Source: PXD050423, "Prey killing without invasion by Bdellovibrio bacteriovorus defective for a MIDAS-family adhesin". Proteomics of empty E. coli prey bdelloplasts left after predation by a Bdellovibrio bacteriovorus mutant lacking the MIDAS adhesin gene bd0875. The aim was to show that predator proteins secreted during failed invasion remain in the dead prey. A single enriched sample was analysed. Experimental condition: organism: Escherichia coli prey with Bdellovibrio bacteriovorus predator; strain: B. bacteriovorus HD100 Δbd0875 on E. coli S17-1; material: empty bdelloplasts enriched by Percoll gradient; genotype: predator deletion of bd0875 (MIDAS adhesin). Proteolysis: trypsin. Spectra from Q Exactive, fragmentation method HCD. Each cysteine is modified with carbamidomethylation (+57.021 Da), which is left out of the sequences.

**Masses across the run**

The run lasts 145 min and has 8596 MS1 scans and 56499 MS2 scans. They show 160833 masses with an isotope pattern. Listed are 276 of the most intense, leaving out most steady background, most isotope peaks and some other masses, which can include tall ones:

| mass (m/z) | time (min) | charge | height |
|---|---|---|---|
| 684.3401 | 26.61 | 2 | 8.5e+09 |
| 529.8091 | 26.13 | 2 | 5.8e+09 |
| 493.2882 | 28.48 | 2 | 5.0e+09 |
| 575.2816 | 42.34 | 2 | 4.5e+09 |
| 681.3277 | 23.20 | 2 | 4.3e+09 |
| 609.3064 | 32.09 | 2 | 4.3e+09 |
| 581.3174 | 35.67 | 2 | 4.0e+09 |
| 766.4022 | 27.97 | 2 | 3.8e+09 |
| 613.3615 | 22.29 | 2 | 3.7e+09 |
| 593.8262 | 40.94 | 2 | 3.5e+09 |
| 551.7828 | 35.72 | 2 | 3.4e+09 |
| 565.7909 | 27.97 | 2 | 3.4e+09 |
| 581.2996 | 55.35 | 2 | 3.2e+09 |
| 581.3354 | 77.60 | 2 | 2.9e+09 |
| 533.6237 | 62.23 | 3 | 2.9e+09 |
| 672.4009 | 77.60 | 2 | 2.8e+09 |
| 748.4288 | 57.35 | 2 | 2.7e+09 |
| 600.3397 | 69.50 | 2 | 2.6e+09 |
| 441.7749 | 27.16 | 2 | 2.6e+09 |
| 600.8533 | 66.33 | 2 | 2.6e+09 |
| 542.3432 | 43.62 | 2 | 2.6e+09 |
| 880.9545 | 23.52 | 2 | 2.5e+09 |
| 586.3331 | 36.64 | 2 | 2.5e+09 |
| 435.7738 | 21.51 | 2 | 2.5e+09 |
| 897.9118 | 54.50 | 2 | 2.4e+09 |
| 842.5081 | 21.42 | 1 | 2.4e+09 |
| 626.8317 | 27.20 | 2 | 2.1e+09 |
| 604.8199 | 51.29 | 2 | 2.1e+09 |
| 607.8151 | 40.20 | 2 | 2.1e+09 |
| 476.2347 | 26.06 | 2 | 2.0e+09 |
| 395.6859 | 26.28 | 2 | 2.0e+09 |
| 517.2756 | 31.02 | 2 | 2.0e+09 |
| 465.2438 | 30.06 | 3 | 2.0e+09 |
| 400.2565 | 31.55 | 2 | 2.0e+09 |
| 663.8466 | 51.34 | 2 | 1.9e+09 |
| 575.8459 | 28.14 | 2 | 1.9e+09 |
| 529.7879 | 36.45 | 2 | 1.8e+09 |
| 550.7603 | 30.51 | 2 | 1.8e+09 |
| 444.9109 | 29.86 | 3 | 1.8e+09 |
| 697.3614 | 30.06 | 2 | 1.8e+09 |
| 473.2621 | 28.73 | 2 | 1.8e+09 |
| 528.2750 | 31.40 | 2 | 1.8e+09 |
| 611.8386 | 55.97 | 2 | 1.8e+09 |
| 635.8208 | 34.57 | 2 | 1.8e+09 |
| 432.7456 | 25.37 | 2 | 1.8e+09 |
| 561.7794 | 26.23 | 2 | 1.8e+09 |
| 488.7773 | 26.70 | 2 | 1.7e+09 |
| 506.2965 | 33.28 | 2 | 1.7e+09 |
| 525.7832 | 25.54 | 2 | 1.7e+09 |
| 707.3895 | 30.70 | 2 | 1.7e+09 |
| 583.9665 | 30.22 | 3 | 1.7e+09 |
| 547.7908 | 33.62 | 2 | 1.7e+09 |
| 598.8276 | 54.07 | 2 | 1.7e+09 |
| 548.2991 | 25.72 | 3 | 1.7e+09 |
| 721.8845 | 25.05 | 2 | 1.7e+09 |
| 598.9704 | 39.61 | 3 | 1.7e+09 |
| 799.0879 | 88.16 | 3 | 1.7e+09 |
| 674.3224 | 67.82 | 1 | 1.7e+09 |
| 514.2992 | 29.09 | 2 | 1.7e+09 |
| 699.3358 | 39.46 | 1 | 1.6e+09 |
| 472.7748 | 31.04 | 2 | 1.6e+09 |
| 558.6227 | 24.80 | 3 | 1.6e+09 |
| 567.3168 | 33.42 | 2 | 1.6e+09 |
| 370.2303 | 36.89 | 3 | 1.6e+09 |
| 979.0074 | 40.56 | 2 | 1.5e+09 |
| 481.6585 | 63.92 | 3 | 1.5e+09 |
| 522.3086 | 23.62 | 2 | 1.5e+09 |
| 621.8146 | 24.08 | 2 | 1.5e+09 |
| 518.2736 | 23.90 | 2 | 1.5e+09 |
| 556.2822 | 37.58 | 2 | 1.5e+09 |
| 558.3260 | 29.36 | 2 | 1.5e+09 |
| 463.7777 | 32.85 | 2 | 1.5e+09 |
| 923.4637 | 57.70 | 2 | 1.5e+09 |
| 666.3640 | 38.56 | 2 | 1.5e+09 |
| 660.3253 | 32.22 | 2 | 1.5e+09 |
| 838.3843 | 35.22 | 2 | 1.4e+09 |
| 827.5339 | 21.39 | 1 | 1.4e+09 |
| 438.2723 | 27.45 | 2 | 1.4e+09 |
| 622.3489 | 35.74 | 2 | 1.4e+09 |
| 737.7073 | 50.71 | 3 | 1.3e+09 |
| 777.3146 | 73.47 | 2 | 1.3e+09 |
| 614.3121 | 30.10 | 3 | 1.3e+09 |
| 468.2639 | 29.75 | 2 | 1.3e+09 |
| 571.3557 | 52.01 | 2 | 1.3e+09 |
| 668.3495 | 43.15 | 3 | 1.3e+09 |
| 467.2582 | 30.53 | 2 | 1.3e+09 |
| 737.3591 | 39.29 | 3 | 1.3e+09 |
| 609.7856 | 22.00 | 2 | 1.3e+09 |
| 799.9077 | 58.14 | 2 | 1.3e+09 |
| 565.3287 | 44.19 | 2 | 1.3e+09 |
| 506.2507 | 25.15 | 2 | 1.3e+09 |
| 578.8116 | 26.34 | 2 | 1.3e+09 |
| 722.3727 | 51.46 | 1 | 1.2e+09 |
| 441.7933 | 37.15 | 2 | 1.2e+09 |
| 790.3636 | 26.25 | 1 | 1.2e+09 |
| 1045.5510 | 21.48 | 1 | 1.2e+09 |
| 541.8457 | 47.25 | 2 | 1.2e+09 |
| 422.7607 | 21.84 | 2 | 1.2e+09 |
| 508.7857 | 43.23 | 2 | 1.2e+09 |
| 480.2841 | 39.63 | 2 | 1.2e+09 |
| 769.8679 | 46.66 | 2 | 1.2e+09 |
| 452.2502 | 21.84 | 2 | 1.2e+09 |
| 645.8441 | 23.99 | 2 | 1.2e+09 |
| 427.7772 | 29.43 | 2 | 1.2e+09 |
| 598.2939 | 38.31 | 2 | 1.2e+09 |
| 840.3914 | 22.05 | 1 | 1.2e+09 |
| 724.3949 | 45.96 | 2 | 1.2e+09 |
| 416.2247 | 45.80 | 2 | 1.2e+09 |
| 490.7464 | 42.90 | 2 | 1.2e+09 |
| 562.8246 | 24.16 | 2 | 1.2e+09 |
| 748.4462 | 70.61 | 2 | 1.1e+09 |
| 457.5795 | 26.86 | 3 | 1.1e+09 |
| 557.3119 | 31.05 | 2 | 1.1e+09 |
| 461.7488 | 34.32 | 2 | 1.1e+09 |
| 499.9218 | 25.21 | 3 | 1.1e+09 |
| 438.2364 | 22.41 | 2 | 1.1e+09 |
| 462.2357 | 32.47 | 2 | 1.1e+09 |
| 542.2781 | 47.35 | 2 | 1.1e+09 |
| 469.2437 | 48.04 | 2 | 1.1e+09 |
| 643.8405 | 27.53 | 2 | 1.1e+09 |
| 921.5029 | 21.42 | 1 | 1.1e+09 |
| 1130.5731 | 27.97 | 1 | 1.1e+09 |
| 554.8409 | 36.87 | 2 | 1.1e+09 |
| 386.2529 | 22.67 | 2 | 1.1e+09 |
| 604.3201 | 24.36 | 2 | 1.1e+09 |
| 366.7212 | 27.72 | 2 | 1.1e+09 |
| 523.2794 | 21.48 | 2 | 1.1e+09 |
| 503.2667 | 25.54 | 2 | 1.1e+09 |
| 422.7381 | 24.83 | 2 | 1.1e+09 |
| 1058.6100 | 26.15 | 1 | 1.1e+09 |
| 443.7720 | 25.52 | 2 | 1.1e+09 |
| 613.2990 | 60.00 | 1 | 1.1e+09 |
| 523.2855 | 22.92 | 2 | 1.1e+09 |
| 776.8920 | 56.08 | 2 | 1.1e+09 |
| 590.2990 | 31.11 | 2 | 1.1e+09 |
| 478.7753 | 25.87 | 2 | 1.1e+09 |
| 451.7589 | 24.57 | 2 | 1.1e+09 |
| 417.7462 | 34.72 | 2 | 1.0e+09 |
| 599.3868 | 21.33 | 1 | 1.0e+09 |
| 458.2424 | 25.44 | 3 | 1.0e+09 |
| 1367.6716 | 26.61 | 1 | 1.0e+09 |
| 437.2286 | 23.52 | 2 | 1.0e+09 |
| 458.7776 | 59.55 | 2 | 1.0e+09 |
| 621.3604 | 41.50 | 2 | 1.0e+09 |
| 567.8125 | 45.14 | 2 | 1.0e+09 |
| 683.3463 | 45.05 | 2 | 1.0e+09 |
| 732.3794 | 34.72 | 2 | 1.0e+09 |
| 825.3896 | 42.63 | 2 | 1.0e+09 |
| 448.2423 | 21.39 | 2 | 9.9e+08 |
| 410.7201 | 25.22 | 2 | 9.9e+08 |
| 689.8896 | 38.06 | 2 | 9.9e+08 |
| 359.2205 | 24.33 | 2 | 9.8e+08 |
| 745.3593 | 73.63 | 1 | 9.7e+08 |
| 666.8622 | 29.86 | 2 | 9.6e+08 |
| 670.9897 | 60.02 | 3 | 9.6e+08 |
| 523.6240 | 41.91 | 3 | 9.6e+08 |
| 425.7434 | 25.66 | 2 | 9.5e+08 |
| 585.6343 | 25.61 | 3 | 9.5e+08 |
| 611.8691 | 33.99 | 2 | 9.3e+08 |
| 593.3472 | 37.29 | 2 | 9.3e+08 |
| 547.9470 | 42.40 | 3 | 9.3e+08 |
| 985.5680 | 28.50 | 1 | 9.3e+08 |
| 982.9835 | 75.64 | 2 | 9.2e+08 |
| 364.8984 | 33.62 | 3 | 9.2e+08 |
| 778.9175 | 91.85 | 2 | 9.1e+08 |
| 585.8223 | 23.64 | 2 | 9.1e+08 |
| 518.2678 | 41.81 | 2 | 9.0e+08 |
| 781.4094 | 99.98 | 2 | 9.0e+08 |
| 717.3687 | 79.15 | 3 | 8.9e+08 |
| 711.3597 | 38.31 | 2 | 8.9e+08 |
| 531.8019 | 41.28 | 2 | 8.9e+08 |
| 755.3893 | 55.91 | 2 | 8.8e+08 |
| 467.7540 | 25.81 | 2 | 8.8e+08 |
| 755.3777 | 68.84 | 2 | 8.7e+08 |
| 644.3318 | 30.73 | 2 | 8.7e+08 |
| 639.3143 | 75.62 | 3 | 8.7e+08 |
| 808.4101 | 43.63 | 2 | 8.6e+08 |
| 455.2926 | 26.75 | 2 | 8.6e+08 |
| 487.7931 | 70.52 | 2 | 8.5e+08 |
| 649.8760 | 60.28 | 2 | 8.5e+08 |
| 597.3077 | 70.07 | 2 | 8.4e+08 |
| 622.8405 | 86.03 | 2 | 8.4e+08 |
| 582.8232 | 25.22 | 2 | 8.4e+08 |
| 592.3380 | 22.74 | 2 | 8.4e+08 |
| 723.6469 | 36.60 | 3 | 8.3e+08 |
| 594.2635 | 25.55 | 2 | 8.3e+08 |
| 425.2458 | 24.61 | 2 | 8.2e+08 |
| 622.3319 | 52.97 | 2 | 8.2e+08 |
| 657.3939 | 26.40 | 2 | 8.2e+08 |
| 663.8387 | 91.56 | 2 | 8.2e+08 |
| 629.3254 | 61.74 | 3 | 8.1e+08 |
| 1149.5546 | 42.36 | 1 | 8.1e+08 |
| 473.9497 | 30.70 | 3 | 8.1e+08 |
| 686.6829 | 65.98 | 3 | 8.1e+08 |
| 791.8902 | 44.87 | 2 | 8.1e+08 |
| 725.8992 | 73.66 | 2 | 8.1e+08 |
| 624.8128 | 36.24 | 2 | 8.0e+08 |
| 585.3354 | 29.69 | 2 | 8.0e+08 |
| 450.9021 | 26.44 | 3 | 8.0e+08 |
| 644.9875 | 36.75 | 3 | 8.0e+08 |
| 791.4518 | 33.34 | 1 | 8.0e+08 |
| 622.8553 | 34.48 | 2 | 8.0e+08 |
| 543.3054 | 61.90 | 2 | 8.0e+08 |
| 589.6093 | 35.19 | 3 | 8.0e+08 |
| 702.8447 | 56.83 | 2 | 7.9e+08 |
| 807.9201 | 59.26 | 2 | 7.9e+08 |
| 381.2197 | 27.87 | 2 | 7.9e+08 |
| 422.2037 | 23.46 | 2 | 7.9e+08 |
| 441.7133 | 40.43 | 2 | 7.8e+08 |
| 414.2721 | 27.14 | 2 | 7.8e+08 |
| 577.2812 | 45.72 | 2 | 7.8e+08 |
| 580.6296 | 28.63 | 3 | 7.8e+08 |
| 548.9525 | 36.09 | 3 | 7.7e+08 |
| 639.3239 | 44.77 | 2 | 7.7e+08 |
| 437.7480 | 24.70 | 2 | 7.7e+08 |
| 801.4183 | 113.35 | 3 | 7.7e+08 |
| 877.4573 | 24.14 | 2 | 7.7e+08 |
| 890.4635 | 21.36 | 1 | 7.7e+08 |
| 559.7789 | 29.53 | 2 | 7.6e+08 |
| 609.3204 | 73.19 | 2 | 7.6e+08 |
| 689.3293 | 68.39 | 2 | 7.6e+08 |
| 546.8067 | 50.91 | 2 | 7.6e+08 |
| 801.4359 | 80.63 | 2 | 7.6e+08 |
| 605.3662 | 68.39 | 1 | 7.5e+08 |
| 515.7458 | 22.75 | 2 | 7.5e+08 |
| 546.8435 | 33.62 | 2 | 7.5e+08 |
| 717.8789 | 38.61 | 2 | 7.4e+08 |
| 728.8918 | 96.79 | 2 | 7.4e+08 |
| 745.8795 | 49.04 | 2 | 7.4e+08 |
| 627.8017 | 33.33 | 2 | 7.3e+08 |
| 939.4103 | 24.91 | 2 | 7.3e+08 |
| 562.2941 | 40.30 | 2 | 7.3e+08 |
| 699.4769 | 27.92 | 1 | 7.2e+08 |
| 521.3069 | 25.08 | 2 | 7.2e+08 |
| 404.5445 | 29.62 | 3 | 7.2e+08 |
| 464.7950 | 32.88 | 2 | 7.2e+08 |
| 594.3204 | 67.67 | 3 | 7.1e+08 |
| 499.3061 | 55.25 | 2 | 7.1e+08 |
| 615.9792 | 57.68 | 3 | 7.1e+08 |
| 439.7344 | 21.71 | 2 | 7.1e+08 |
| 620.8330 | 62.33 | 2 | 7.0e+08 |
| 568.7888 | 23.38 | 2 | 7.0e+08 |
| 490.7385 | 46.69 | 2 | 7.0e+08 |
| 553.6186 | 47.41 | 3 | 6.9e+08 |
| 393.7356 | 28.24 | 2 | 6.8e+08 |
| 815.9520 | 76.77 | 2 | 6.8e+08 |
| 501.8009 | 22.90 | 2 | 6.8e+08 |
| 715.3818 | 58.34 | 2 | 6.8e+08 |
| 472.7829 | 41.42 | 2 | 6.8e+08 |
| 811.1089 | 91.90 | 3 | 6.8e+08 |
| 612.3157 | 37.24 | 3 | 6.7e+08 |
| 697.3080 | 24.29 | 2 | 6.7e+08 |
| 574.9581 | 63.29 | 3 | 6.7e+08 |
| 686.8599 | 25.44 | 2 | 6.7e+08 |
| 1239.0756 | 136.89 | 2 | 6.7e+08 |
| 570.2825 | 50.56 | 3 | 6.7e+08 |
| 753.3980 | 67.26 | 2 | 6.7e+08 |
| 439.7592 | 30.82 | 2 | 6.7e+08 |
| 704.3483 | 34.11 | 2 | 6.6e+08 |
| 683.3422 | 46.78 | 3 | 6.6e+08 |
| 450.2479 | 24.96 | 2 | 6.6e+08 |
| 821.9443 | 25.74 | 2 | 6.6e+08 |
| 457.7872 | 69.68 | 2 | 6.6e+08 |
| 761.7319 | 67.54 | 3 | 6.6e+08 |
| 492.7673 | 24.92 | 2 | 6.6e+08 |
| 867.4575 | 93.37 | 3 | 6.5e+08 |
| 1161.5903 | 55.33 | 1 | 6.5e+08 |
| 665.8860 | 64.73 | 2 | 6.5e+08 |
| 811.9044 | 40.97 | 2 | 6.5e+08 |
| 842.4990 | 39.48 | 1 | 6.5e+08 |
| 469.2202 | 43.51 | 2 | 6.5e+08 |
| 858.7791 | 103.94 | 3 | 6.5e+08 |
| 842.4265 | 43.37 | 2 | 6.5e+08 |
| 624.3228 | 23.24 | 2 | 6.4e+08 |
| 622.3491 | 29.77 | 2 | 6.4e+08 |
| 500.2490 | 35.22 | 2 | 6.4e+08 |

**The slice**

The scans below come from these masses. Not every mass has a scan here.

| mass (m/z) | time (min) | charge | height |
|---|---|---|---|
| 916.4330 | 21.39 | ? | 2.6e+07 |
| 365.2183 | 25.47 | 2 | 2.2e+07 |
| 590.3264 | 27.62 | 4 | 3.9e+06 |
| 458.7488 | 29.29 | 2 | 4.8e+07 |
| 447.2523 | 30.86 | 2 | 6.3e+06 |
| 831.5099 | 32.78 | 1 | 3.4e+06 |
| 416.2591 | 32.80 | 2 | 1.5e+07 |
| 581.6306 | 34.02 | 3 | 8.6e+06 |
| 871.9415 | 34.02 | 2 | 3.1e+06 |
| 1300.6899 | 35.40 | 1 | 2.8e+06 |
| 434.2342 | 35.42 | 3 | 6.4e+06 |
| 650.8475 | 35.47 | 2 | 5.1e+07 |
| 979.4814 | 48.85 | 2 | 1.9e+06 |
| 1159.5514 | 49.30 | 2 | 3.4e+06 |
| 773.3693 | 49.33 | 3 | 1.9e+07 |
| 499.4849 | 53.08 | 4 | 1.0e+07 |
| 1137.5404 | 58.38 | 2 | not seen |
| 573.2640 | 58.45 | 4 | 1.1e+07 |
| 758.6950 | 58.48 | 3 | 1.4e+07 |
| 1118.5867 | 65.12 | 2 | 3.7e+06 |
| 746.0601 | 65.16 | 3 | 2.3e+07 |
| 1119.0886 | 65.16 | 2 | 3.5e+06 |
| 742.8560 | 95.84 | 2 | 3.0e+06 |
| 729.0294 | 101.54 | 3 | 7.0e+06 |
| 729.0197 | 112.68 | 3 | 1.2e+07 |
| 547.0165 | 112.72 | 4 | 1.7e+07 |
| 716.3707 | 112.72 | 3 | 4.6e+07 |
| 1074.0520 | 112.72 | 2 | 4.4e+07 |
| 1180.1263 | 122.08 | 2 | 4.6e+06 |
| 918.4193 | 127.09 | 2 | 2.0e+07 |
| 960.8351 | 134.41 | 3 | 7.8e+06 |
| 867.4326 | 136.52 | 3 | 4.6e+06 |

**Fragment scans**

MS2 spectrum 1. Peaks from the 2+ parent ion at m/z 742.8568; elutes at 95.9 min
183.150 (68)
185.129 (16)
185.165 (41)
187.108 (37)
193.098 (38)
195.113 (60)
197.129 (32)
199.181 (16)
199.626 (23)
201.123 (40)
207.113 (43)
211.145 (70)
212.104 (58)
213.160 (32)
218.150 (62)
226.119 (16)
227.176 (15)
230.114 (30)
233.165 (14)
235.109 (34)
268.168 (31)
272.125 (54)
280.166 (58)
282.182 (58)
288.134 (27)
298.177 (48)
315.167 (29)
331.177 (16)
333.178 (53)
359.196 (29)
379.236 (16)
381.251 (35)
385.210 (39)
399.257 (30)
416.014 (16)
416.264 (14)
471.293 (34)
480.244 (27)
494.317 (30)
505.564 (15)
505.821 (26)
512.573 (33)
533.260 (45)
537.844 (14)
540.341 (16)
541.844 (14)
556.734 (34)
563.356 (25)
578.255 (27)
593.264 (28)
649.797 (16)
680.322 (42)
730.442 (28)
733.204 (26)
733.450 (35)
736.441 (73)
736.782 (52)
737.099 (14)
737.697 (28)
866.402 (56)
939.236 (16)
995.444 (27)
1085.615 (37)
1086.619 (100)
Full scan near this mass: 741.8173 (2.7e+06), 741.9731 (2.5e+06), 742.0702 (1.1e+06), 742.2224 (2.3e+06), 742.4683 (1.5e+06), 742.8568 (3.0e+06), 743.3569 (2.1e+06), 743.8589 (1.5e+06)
Match: AASFIEWFAEEGK (0.99)
Fragment annotation: y2-NH3 = 187.108, b3-H2O = 212.104, b3 = 230.114, y3-H2O = 315.167, y3 = 333.178, y5 = 533.260, y6 = 680.322, y7 = 866.402, y8 = 995.444

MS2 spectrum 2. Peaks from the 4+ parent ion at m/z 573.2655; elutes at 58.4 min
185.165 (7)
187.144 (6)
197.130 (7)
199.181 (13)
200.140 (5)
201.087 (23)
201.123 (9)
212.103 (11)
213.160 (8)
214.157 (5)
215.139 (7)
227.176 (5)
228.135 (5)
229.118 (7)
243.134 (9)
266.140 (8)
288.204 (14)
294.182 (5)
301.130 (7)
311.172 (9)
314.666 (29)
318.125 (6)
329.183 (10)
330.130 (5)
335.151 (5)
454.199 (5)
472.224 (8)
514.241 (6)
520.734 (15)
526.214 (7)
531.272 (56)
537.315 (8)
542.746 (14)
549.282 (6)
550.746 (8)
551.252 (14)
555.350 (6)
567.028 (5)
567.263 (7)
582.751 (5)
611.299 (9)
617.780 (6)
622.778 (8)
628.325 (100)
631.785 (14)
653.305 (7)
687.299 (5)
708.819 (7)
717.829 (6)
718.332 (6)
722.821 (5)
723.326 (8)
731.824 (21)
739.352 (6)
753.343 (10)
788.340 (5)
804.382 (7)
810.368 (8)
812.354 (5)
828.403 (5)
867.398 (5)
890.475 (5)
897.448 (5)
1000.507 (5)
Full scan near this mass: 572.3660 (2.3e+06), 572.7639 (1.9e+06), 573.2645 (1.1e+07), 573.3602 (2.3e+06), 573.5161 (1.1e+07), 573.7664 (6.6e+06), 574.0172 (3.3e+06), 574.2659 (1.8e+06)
Match: AEEAGVDLVEISPNAEPPVCR with a calcium ion in place of two protons (+37.947 Da); the site is not settled (0.40)
Fragment annotation: int LV-CO = 185.165, int PV = 197.130, b2 = 201.087, int IS = 201.123, int PN = 212.103, int LV = 213.160, int AGV = 228.135, int DL = 229.118, y4(2+) = 266.140, int PPV = 294.182, y5(2+) = 314.666, y2-NH3 = 318.125, b3 = 330.130, y2 = 335.151, y4-NH3 = 514.241, y4 = 531.272, y5-NH3 = 611.299, y5 = 628.325, y6-H2O = 739.352, y13(2+) = 753.343, y7 = 828.403, y15(2+) = 867.398

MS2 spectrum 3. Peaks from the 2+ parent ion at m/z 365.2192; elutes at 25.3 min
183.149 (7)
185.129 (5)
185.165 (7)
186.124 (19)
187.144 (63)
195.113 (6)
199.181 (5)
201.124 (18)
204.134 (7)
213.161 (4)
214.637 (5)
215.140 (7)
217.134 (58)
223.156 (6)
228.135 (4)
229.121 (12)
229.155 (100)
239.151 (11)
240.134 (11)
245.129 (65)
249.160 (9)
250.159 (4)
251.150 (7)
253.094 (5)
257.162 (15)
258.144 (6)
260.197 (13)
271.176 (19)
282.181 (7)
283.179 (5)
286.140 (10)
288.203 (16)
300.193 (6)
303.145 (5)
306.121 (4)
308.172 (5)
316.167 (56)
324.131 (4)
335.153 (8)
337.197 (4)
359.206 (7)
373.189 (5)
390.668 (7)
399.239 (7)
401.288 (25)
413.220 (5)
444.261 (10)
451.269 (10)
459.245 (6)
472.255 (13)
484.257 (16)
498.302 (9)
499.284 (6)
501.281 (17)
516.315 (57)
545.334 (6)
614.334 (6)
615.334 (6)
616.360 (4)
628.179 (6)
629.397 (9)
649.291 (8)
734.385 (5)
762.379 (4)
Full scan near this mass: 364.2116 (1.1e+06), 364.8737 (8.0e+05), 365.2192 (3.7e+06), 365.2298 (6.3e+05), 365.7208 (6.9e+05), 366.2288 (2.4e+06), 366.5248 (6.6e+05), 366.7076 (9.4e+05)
Match: GKPFAPL (0.85)
Fragment annotation: b2 = 186.124, y2 = 229.155, y3-H2O = 282.181, b3 = 283.179, y3 = 300.193, b4-NH3 = 413.220, b5-NH3 = 484.257, b5 = 501.281

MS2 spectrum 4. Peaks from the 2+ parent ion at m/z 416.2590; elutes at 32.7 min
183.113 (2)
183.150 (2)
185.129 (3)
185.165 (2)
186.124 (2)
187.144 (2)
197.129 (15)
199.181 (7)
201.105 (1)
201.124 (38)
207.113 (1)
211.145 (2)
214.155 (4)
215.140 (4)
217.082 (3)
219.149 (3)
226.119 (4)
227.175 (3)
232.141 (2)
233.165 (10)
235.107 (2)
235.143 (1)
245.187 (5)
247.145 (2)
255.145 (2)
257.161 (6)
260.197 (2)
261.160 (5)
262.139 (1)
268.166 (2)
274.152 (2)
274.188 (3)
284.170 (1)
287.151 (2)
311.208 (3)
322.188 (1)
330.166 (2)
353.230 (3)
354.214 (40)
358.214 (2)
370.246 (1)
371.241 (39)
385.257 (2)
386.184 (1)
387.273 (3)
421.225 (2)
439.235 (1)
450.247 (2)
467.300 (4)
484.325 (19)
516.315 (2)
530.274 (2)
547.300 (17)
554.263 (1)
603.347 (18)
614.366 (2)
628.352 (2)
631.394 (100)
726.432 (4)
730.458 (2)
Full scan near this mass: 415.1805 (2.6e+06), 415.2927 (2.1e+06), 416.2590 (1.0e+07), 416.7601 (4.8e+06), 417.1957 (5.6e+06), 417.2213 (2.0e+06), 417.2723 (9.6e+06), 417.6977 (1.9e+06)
Match: TVFLPVR (0.99)
Fragment annotation: b2-H2O = 183.113, int LP-CO = 183.150, int PV = 197.129, b2 = 201.124, int LP = 211.145, int VF-CO = 219.149, int FL-CO = 233.165, int VF = 247.145, y2-NH3 = 257.161, int FL = 261.160, y2 = 274.188, y3-H2O = 353.230, y3-NH3 = 354.214, int FLP = 358.214, y3 = 371.241, y4-NH3 = 467.300, y4 = 484.325, y5-NH3 = 614.366, y5 = 631.394, y6 = 730.458

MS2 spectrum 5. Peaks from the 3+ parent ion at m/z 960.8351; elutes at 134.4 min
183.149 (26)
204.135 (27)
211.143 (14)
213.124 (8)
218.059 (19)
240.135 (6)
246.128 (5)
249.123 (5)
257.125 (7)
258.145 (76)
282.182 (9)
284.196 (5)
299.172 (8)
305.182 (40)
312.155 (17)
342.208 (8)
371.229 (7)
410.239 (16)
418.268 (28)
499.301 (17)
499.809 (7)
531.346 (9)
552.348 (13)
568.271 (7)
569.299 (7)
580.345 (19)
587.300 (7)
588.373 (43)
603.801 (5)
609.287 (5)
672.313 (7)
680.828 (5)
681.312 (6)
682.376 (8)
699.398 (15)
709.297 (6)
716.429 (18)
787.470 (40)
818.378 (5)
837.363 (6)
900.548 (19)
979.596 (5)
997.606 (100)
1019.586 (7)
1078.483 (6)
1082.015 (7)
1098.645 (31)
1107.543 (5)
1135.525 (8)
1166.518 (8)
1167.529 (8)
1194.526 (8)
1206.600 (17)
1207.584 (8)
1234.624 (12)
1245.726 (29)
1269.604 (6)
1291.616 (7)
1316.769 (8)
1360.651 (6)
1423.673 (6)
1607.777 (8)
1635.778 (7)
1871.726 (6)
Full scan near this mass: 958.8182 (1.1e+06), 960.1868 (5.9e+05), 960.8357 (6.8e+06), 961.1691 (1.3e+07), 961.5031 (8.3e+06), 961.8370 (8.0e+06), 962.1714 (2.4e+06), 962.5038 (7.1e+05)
Match: SGLLDTLQNNGVGCIAFTPLAQGLLTGK plus a sodium ion in place of a proton (+21.982 Da), site not determined (0.90)
Fragment annotation: int PL-CO = 183.149, y2 = 204.135, int PL = 211.143, int GC = 218.059, b3-H2O = 240.135, int FT = 249.123, int AQG = 257.125, b3 = 258.145, int PLA = 282.182, int GLL = 284.196, int QGL = 299.172, y3 = 305.182, b4 = 371.229, int PLAQ = 410.239, y4 = 418.268, y10(2+) = 499.301, y5 = 531.346, int PLAQGL = 580.345, y6 = 588.373, b6 = 609.287, y7-NH3 = 699.398, y7 = 716.429, y8 = 787.470, y9 = 900.548, y10-H2O = 979.596, y10 = 997.606, y11 = 1098.645, a11 = 1107.543, b11 = 1135.525, b12 = 1234.624, y12 = 1245.726, b13 = 1291.616, y13 = 1316.769, a16 = 1607.777, b16 = 1635.778

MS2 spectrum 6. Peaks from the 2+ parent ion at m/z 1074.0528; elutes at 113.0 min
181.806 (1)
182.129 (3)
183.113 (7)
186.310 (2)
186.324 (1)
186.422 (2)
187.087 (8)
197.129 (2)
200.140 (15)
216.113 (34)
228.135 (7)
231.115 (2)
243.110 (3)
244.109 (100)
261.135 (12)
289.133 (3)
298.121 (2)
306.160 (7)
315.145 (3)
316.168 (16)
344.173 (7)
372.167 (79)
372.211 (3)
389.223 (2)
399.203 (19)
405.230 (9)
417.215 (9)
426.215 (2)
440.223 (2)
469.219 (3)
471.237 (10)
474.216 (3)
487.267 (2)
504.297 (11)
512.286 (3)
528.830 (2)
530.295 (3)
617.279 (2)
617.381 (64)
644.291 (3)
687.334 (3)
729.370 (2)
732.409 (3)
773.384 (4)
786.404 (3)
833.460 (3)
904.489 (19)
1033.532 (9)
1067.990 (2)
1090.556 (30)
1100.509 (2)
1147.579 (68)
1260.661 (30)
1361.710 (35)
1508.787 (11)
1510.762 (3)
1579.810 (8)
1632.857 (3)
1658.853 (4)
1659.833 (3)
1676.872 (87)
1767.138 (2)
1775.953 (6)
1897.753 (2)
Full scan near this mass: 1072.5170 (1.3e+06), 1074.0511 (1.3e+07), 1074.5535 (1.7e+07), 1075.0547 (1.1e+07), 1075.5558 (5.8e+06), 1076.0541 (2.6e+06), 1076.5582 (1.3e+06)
Match: GWQVPAFTLGGEATDIVVMR (0.99)
Fragment annotation: int VP = 197.129, int QV-CO = 200.140, a2 = 216.113, int QV = 228.135, int VM = 231.115, b2 = 244.109, y2-NH3 = 289.133, y2 = 306.160, int WQ = 315.145, int PAF = 316.168, a3 = 344.173, b3 = 372.167, y3 = 405.230, int PAFT = 417.215, b4 = 471.237, y4-NH3 = 487.267, y4 = 504.297, int PAFTL = 530.295, y5 = 617.381, y6 = 732.409, b7 = 786.404, y7 = 833.460, y8 = 904.489, y9 = 1033.532, y10 = 1090.556, y11 = 1147.579, y12 = 1260.661, y13 = 1361.710, y14 = 1508.787, y15 = 1579.810, y16-H2O = 1658.853, y16-NH3 = 1659.833, y16 = 1676.872, y17 = 1775.953

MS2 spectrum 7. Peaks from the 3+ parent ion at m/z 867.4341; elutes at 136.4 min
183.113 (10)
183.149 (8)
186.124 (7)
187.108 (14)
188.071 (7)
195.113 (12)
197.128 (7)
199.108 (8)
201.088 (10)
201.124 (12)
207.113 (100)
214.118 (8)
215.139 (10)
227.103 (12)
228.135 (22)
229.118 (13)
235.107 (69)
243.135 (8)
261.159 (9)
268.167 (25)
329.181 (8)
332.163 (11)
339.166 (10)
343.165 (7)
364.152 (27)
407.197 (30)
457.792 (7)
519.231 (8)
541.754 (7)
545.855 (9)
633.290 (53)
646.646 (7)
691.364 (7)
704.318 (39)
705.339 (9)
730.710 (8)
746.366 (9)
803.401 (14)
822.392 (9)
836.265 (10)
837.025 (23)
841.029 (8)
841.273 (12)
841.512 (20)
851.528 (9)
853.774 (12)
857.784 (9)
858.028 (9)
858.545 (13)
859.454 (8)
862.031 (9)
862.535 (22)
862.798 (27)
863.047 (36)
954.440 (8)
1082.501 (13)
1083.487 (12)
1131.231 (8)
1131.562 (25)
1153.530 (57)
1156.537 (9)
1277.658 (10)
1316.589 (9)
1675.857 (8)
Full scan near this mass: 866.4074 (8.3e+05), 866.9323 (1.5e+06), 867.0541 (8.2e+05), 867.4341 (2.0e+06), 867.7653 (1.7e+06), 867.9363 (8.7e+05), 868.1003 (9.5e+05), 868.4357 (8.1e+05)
Match: AYELNVFSFFHLSQLVAPEMEK at M+1 (0.60); else AYELN(+0.98)VFSFFHLSQLVAPEMEK (0.25)
Deamidation and a 13C precursor both add about 1 Da.
Fragment annotation, assuming the first: a2 = 207.113, b2 = 235.107, int VAP = 268.167, int LSQ = 329.181, b3 = 364.152, y3 = 407.197, y5 = 633.290, y12(2+) = 691.364, y7 = 803.401, y10 = 1131.562, y14 = 1675.857

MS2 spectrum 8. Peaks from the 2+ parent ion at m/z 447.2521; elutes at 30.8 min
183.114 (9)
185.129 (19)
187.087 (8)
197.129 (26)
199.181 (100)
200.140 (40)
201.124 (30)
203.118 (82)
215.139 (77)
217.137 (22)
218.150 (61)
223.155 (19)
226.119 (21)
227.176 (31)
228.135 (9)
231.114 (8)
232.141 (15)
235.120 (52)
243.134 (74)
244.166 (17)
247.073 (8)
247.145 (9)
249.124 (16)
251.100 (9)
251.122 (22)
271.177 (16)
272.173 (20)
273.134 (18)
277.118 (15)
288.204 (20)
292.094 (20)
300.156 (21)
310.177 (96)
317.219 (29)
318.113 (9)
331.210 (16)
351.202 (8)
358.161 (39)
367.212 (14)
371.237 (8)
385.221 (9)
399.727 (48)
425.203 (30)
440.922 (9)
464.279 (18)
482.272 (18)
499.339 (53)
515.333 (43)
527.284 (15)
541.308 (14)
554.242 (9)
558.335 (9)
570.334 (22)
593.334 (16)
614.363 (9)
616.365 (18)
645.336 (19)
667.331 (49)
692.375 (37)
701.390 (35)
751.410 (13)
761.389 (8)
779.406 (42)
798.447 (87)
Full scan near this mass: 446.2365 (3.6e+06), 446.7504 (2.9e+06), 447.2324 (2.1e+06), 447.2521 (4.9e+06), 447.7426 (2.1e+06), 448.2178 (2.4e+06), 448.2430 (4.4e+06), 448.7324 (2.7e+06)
Match: LLLEDYK (0.95)
Fragment annotation: a2 = 199.181, b2 = 227.176, y2 = 310.177, y3 = 425.203, y4 = 554.242, y5 = 667.331

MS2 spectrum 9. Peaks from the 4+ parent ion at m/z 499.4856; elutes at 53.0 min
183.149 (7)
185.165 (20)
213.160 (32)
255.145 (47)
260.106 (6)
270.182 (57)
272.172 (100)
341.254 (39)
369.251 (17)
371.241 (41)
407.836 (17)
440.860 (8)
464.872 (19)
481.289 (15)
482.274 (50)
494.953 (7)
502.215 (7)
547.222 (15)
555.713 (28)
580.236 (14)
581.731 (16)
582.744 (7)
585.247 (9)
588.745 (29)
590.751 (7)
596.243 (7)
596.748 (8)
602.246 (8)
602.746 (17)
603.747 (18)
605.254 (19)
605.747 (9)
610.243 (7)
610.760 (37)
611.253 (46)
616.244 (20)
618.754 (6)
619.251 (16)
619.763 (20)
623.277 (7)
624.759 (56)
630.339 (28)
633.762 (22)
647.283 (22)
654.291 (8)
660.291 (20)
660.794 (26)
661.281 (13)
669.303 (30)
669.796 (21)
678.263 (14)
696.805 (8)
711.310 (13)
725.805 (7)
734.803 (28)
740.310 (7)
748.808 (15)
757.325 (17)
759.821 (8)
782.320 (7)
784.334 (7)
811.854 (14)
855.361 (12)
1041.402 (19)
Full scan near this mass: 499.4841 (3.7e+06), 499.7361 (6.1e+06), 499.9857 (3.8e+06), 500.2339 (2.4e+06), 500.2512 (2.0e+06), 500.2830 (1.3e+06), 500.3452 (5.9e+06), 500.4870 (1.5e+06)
Match: unknown

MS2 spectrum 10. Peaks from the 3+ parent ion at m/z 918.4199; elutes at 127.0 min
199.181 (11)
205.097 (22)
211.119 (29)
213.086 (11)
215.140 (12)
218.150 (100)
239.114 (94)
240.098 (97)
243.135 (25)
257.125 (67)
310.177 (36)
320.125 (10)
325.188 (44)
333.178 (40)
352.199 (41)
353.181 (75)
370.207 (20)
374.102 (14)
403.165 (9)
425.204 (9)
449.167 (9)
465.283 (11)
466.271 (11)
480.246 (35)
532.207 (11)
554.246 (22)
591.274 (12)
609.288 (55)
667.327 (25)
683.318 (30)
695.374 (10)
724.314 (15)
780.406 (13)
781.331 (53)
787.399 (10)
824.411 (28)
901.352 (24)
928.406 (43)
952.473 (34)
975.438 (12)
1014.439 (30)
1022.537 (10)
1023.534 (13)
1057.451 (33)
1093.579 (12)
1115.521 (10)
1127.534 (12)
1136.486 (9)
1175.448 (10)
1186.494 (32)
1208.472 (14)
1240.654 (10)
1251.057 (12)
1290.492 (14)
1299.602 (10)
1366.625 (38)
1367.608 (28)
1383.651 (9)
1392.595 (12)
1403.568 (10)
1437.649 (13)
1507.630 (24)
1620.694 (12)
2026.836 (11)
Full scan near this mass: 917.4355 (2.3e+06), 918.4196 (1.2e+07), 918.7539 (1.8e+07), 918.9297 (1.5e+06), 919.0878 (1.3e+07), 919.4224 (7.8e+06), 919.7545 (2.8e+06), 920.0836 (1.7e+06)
Match: QQILTEEQYLDALEEFGDEFDAK + a sodium ion in place of a proton (+21.982 Da) (site open) (0.90)
Fragment annotation: int FG = 205.097, int LT = 215.140, y2 = 218.150, b2-H2O = 239.114, b2-NH3 = 240.098, b2 = 257.125, int FGD = 320.125, y3 = 333.178, b3-H2O = 352.199, b3-NH3 = 353.181, b3 = 370.207, int EFGD = 449.167, b4-H2O = 465.283, b4-NH3 = 466.271, y4 = 480.246, y5-H2O = 591.274, y5 = 609.288, b6-H2O = 695.374, y6 = 724.314, y7 = 781.331, b7-H2O = 824.411, y8 = 928.406, b8-H2O = 952.473, y9 = 1057.451, y10 = 1208.472, y12 = 1392.595, y13 = 1507.630, y14 = 1620.694

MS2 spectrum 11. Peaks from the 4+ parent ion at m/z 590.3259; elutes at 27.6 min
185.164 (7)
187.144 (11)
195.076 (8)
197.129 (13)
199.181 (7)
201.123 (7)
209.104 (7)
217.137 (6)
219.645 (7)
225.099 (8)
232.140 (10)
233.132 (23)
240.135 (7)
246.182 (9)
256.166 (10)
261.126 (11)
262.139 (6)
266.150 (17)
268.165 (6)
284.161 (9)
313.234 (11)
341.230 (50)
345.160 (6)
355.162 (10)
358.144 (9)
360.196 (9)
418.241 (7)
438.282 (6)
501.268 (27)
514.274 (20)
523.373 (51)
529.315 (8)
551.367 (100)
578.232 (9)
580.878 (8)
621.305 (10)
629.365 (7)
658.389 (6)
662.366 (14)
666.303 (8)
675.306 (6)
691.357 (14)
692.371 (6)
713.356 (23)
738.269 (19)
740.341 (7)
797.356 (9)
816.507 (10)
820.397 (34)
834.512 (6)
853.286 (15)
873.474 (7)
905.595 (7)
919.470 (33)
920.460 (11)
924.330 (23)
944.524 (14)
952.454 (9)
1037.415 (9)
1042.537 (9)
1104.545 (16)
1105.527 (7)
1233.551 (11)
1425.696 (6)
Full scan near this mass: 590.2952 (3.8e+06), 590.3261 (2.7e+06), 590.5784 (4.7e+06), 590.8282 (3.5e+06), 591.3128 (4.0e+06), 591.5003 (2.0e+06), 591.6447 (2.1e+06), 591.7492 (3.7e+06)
Match: RALPLPVSVPSHCALMKPAADK (0.99)
Fragment annotation: b4(2+) = 219.645, int PAA = 240.135, y2 = 262.139, int PVS-H2O = 266.150, int PVS = 284.161, a3 = 313.234, b3 = 341.230, int CAL = 345.160, int PAAD = 355.162, b4 = 438.282, y5 = 501.268, a5 = 523.373, b5 = 551.367, y11(2+) = 621.305, y6 = 629.365, int PSHCAL = 666.303, y13(2+) = 713.356, b8-H2O = 816.507, b8 = 834.512, y8 = 873.474, y9 = 944.524, y10 = 1104.545, y13 = 1425.696

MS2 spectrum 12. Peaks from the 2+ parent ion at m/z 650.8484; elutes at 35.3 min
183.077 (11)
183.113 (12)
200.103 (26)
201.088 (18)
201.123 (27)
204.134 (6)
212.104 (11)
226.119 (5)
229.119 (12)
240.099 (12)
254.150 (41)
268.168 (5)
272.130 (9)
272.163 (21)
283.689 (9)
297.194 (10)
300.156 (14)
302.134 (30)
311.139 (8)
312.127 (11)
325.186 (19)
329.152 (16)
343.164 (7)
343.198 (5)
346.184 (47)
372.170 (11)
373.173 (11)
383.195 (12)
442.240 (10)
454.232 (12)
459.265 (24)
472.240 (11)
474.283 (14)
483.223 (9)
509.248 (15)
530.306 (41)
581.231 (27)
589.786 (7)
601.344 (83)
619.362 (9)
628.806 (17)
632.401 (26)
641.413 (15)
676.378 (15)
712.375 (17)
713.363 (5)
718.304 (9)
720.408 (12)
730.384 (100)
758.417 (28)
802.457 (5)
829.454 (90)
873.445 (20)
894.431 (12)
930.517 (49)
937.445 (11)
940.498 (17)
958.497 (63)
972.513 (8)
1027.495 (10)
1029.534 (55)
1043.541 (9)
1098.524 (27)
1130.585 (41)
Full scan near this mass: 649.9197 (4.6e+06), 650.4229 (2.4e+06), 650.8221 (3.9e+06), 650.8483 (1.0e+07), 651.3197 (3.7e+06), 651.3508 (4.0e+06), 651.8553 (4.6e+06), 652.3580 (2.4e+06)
Match: AVTAEVEAALGNR (0.99)
Fragment annotation: int AE-H2O = 183.077, int VT-H2O = 183.113, int AE = 201.088, int VT = 201.123, int EV = 229.119, b3-H2O = 254.150, b3 = 272.163, int AEV = 300.156, int TAE = 302.134, b4-H2O = 325.186, b4 = 343.198, y3 = 346.184, y4-NH3 = 442.240, b5-H2O = 454.232, y4 = 459.265, b5 = 472.240, y5 = 530.306, y6 = 601.344, y7-H2O = 712.375, y7-NH3 = 713.363, y7 = 730.384, y8 = 829.454, y9 = 958.497, y10 = 1029.534, y11 = 1130.585

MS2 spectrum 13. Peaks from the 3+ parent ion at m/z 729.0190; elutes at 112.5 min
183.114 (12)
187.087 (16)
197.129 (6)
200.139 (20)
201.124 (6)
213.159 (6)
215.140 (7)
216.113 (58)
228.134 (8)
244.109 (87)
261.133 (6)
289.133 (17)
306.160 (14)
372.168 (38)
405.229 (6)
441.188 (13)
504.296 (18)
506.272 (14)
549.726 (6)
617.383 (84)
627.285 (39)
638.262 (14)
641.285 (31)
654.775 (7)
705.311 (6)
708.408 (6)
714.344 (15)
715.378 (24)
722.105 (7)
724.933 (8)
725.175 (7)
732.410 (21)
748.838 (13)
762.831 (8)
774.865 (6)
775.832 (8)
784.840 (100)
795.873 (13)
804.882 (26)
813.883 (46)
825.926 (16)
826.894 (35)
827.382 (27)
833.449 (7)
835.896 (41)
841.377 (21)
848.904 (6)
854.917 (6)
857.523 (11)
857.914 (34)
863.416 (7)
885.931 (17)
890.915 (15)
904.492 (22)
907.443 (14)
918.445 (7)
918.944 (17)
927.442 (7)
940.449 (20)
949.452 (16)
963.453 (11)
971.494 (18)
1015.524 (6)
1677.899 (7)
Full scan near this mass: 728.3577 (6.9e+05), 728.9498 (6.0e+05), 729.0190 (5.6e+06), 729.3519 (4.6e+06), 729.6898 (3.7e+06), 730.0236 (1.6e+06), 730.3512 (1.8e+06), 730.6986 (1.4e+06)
Against scan 6, this peptide measures about 37.94 Da heavier. The peaks in common include that scan's b3, y2, y3, y4, y5, y6, y7 and y8.
Match: GWQVPAFTLGGEATDIVVMR and a potassium ion in place of a proton (+37.956 Da), position not fixed by the fragments (0.90)
Fragment annotation: a2 = 216.113, int LGG = 228.134, b2 = 244.109, y2-NH3 = 289.133, y2 = 306.160, b3 = 372.168, y3 = 405.229, y4 = 504.296, y5 = 617.383, y6-NH3 = 715.378, y6 = 732.410, y7 = 833.449, y16-H2O(2+) = 848.904, y16(2+) = 857.914, y8 = 904.492, y17(2+) = 907.443

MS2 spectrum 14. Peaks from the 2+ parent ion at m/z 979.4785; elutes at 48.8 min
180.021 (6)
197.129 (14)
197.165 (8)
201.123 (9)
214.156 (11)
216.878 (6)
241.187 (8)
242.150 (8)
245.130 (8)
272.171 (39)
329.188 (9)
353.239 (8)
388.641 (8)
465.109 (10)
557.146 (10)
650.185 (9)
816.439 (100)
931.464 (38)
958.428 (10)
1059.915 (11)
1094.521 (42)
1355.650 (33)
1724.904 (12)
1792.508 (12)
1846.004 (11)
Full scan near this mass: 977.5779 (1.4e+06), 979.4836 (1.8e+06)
Match: KLMTEFNYN(+0.98)SVMQVPR (0.90)
Fragment annotation: int VP = 197.129, int LM = 245.130, y2 = 272.171, y7 = 816.439, y8 = 931.464, y9 = 1094.521, y11 = 1355.650

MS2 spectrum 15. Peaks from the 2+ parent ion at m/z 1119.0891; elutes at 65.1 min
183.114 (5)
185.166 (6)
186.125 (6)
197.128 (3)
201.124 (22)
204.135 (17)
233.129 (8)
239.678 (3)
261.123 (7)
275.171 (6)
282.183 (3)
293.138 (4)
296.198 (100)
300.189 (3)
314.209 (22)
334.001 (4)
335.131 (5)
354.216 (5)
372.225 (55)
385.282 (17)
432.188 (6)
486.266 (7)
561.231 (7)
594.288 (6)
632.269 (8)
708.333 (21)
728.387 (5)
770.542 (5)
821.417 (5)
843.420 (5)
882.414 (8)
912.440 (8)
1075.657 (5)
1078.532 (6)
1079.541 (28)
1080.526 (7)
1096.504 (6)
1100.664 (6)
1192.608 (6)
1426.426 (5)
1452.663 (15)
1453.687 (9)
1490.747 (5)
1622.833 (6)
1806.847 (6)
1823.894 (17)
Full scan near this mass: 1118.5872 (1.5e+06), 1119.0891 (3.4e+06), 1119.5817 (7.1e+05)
Match: LSLVPYGNEAIHVDELNPAGK at M+1 (0.99)
Fragment annotation: b2-H2O = 183.114, y2-H2O = 186.125, int VP = 197.128, b2 = 201.124, y2 = 204.135, int PY-CO = 233.129, int PY = 261.123, y3 = 275.171, int SLV-H2O = 282.183, b3-H2O = 296.198, int SLV = 300.189, b3 = 314.209, y4-H2O = 354.216, y4 = 372.225, int PYGN = 432.188, y5 = 486.266, int PYGNE = 561.231, int PYGNEA = 632.269, y7 = 728.387, y8 = 843.420, y10 = 1079.541, y17 = 1823.894

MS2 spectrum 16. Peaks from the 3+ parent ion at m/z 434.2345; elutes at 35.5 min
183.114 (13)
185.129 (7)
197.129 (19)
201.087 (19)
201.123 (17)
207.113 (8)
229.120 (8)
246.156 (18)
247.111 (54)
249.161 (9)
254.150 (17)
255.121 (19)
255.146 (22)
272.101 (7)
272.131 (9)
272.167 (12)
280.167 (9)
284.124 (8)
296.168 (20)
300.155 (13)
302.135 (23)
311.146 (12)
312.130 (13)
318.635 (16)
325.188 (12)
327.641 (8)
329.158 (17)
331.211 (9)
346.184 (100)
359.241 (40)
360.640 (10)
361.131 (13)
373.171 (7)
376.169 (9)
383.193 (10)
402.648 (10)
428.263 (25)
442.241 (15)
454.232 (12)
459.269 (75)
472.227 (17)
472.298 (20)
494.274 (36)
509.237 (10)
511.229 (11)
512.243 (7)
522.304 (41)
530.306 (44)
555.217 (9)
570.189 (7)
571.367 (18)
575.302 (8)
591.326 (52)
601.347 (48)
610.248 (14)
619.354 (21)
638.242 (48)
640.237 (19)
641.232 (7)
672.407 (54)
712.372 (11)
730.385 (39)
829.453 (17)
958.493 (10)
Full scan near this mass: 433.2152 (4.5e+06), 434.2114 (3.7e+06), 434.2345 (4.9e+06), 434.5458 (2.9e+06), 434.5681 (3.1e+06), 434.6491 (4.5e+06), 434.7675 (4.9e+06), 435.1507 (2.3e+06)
The same neutral mass as scan 12, in a different charge state and at about the same time. Recurring here: that scan's y3, y4, y5, y6, y7, y8 and y9.
Match: AVTAEVEAALGNR (0.99)
Fragment annotation: b3-H2O = 254.150, int TAE-H2O = 284.124, int AEV = 300.155, int TAE = 302.135, b4-H2O = 325.188, y3-NH3 = 329.158, y3 = 346.184, y4-NH3 = 442.241, b5-H2O = 454.232, y4 = 459.269, y5 = 530.306, y6 = 601.347, y7-H2O = 712.372, y7 = 730.385, y8 = 829.453, y9 = 958.493

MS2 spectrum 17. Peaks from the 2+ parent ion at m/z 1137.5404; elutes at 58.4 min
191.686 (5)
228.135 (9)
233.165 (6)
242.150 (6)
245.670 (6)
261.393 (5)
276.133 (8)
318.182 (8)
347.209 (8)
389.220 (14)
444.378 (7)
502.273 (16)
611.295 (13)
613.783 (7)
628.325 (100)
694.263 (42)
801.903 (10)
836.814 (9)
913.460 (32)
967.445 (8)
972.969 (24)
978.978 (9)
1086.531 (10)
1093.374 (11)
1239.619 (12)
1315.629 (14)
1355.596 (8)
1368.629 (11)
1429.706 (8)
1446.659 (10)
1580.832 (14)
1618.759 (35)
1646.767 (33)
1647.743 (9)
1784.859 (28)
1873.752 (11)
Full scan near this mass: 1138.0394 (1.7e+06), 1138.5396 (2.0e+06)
Match: AEEAGVDLVEISPNAEPPVCR plus a sodium ion in place of a proton (+21.982 Da), site not determined (0.40)
Fragment annotation: int AGV = 228.135, y5-NH3 = 611.295, y5 = 628.325, b7 = 694.263, y11 = 1239.619, b14 = 1446.659, y14 = 1580.832, a16 = 1618.759, b16 = 1646.767

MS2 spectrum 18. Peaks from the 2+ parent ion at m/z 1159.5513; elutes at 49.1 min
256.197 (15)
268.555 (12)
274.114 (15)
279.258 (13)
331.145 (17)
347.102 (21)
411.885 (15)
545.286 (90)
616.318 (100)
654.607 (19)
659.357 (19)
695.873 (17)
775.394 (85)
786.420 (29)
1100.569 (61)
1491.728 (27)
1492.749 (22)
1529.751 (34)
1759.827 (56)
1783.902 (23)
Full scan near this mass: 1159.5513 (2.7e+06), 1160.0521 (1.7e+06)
Match: LGCEVTEGKDEWQAVAPSWR (0.90)
Fragment annotation: b3 = 331.145, int GCE = 347.102, y4 = 545.286, y5 = 616.318, y7 = 786.420, y9 = 1100.569, y13 = 1529.751, y15 = 1759.827

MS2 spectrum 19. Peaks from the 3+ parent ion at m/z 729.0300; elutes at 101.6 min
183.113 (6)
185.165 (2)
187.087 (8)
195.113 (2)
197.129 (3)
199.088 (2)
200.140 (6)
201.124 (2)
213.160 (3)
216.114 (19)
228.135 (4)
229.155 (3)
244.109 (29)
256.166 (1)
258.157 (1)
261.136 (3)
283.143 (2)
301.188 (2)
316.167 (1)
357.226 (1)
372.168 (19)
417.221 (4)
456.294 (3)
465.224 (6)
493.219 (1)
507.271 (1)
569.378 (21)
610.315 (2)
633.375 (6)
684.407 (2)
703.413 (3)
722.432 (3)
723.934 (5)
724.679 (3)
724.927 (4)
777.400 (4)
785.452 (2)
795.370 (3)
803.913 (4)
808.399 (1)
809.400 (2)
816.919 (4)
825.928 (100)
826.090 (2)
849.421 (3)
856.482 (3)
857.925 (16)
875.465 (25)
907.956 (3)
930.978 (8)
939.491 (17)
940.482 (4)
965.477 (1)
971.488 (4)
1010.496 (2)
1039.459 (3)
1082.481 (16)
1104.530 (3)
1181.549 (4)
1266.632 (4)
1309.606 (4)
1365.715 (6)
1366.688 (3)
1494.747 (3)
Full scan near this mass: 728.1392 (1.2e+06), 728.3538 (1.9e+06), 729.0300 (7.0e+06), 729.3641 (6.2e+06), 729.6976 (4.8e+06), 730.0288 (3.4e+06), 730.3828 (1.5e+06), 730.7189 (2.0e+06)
Match: GWQVPAFTLGGEATDIVVM(+15.99)R with a sodium ion in place of a proton (+21.982 Da); the site is not settled (0.30)
Fragment annotation: a2 = 216.114, int LGG = 228.135, b2 = 244.109, y2-CH4SO = 258.157, int PAF = 316.167, y3-CH4SO = 357.226, b3 = 372.168, y4-CH4SO = 456.294, y5-CH4SO = 569.378, y5 = 633.375, y6-CH4SO = 684.407, y15-CH4SO(2+) = 777.400, y7-CH4SO = 785.452, y15(2+) = 809.400, y16-CH4SO(2+) = 825.928, y16-NH3(2+) = 849.421, y16(2+) = 857.925, y18-CH4SO(2+) = 939.491, y18(2+) = 971.488

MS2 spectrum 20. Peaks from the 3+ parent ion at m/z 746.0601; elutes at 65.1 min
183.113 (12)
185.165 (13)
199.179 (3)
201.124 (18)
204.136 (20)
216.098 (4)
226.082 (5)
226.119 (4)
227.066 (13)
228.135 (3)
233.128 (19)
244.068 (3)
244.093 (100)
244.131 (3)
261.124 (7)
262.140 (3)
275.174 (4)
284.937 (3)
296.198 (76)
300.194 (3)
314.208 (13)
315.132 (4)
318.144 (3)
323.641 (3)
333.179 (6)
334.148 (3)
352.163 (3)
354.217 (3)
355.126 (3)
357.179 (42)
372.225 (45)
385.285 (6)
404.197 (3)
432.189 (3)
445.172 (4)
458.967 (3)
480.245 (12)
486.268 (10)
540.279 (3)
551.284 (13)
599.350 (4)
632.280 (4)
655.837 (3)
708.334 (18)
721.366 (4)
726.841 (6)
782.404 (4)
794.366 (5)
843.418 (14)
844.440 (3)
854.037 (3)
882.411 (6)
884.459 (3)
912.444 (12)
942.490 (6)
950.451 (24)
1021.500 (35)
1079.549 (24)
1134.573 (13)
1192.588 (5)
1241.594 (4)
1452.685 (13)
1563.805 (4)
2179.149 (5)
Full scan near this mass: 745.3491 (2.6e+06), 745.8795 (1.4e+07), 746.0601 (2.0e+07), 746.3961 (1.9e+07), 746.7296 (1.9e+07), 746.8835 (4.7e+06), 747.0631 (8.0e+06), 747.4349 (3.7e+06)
Match: LSLVPYGNEAIHVDELNPAGK (0.99)
Fragment annotation: b2-H2O = 183.113, b2 = 201.124, y2 = 204.136, int PAG = 226.119, y3 = 275.174, b3-H2O = 296.198, int SLV = 300.194, b3 = 314.208, int NEA = 315.132, int PYG = 318.144, int HVD = 352.163, y4 = 372.225, int PYGN = 432.189, y5 = 486.268, y10(2+) = 540.279, y6 = 599.350, y15(2+) = 782.404, y8 = 843.418, y17(2+) = 912.444, y9 = 942.490, y10 = 1079.549
Probably co-isolated: DQLIAGVQDAFADK [z=2] - b2 = 244.093, y2 = 262.140, y3 = 333.179, b3 = 357.179, y4 = 480.245, y5 = 551.284, y7 = 794.366, y10 = 1021.500, y11 = 1134.573

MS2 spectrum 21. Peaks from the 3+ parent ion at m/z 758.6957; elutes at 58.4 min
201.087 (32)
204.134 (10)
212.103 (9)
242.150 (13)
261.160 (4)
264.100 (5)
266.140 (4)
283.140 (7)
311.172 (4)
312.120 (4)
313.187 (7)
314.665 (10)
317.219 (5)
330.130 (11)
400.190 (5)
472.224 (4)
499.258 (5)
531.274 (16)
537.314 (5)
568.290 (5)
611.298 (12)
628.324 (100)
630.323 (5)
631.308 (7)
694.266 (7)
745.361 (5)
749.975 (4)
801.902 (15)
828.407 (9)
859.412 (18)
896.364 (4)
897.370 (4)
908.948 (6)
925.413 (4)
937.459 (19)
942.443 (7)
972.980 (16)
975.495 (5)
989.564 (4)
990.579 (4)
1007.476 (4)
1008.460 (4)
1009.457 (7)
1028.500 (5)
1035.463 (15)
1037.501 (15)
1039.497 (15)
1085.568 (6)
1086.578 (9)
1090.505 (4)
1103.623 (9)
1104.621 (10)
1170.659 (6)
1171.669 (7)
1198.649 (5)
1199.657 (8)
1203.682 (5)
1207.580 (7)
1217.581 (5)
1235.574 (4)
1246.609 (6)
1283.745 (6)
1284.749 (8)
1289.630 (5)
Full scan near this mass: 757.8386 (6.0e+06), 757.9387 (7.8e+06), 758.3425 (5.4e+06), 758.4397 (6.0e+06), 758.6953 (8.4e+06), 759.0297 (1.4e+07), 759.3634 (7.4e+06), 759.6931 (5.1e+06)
Match: AEEAGVDLVEISPNAEPPVCR with a sodium ion in place of a proton (+21.982 Da); the site is not settled (0.90)
Fragment annotation: b2 = 201.087, int PN = 212.103, y4(2+) = 266.140, int PNA = 283.140, b3-H2O = 312.120, y5(2+) = 314.665, b3 = 330.130, y4 = 531.274, y5-NH3 = 611.298, y5 = 628.324, y13(2+) = 745.361, y14(2+) = 801.902, y7 = 828.407, y15(2+) = 859.412, y16(2+) = 908.948, y8-NH3 = 925.413, y17(2+) = 937.459, y8 = 942.443, y18(2+) = 972.980, y19-H2O(2+) = 1028.500, b10 = 1035.463, y19(2+) = 1037.501, y9 = 1039.497, a12 = 1207.580, b12-H2O = 1217.581, b12 = 1235.574

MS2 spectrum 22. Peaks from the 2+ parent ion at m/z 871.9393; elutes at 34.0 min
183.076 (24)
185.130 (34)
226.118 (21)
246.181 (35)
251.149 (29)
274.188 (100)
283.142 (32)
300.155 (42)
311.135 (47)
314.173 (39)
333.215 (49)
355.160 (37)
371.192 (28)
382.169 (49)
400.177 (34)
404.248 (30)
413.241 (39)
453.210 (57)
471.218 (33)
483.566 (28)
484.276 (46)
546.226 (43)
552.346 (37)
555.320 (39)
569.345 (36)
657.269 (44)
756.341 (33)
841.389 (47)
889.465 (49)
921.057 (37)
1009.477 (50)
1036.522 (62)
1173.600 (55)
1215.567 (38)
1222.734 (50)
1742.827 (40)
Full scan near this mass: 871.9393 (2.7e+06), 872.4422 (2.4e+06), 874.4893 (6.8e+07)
Match: EAGAAAVHFEDQLASVK (0.99)
Fragment annotation: b2-H2O = 183.076, y2 = 246.181, b4-H2O = 311.135, y3 = 333.215, b5-H2O = 382.169, b5 = 400.177, y4 = 404.248, b6-H2O = 453.210, b6 = 471.218, y8 = 889.465, y9 = 1036.522, y10 = 1173.600

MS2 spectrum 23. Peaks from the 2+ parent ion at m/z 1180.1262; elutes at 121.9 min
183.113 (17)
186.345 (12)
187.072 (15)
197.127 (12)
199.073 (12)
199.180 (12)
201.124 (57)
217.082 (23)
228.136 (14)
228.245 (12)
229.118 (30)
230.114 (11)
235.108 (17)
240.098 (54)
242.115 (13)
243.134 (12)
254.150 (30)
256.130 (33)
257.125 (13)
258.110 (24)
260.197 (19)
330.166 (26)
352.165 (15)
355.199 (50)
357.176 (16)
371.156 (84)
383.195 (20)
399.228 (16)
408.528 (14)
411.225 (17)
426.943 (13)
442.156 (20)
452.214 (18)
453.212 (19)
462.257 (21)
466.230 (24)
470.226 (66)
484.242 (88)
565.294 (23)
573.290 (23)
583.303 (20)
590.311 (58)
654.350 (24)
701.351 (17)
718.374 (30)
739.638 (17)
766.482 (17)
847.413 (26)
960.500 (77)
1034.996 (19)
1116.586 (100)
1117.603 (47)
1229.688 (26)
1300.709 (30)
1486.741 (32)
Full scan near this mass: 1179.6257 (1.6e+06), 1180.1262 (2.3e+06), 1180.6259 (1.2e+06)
Match: no peptide assigned

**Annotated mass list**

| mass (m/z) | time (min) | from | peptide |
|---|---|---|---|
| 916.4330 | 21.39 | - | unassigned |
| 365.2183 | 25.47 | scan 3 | GKPFAPL |
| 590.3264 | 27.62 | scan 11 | RALPLPVSVPSHCALMKPAADK |
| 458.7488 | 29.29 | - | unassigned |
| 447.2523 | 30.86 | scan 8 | LLLEDYK |
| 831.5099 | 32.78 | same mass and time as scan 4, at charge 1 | TVFLPVR |
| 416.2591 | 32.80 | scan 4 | TVFLPVR |
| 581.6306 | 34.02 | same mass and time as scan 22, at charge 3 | EAGAAAVHFEDQLASVK |
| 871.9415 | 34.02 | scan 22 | EAGAAAVHFEDQLASVK |
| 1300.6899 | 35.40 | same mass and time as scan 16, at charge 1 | AVTAEVEAALGNR |
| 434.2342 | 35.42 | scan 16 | AVTAEVEAALGNR |
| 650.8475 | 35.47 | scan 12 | AVTAEVEAALGNR |
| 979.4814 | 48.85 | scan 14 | KLMTEFNYN(+0.98)SVMQVPR |
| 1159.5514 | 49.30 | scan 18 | LGCEVTEGKDEWQAVAPSWR |
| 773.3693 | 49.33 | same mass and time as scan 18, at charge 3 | LGCEVTEGKDEWQAVAPSWR |
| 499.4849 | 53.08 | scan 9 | unassigned |
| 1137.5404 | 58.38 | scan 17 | AEEAGVDLVEISPNAEPPVCR, carrying a sodium ion in place of a proton (+21.982 Da) at an undetermined site (only a guess) |
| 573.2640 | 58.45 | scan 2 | AEEAGVDLVEISPNAEPPVCR with a calcium ion in place of two protons (+37.947 Da) (unlocalised) (only a guess) |
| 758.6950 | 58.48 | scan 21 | AEEAGVDLVEISPNAEPPVCR and a sodium ion in place of a proton (+21.982 Da), position not fixed by the fragments |
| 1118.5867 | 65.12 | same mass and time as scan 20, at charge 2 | LSLVPYGNEAIHVDELNPAGK |
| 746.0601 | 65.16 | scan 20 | LSLVPYGNEAIHVDELNPAGK |
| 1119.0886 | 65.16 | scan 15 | LSLVPYGNEAIHVDELNPAGK at M+1 |
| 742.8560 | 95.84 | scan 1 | AASFIEWFAEEGK |
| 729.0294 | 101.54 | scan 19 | GWQVPAFTLGGEATDIVVM(+15.99)R, carrying a sodium ion in place of a proton (+21.982 Da) at an undetermined site (only a guess) |
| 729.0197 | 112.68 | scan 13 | GWQVPAFTLGGEATDIVVMR plus a potassium ion in place of a proton (+37.956 Da), site not determined |
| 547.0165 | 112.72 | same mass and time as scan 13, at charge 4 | GWQVPAFTLGGEATDIVVMR + a potassium ion in place of a proton (+37.956 Da) (site open) |
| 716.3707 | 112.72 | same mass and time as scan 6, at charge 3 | GWQVPAFTLGGEATDIVVMR |
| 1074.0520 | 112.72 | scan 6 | GWQVPAFTLGGEATDIVVMR |
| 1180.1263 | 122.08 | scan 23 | unassigned |
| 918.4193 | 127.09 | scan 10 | QQILTEEQYLDALEEFGDEFDAK, carrying a sodium ion in place of a proton (+21.982 Da) at an undetermined site |
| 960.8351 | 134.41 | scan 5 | SGLLDTLQNNGVGCIAFTPLAQGLLTGK with a sodium ion in place of a proton (+21.982 Da); the site is not settled |
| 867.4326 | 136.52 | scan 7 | AYELNVFSFFHLSQLVAPEMEK at M+1 (uncertain) |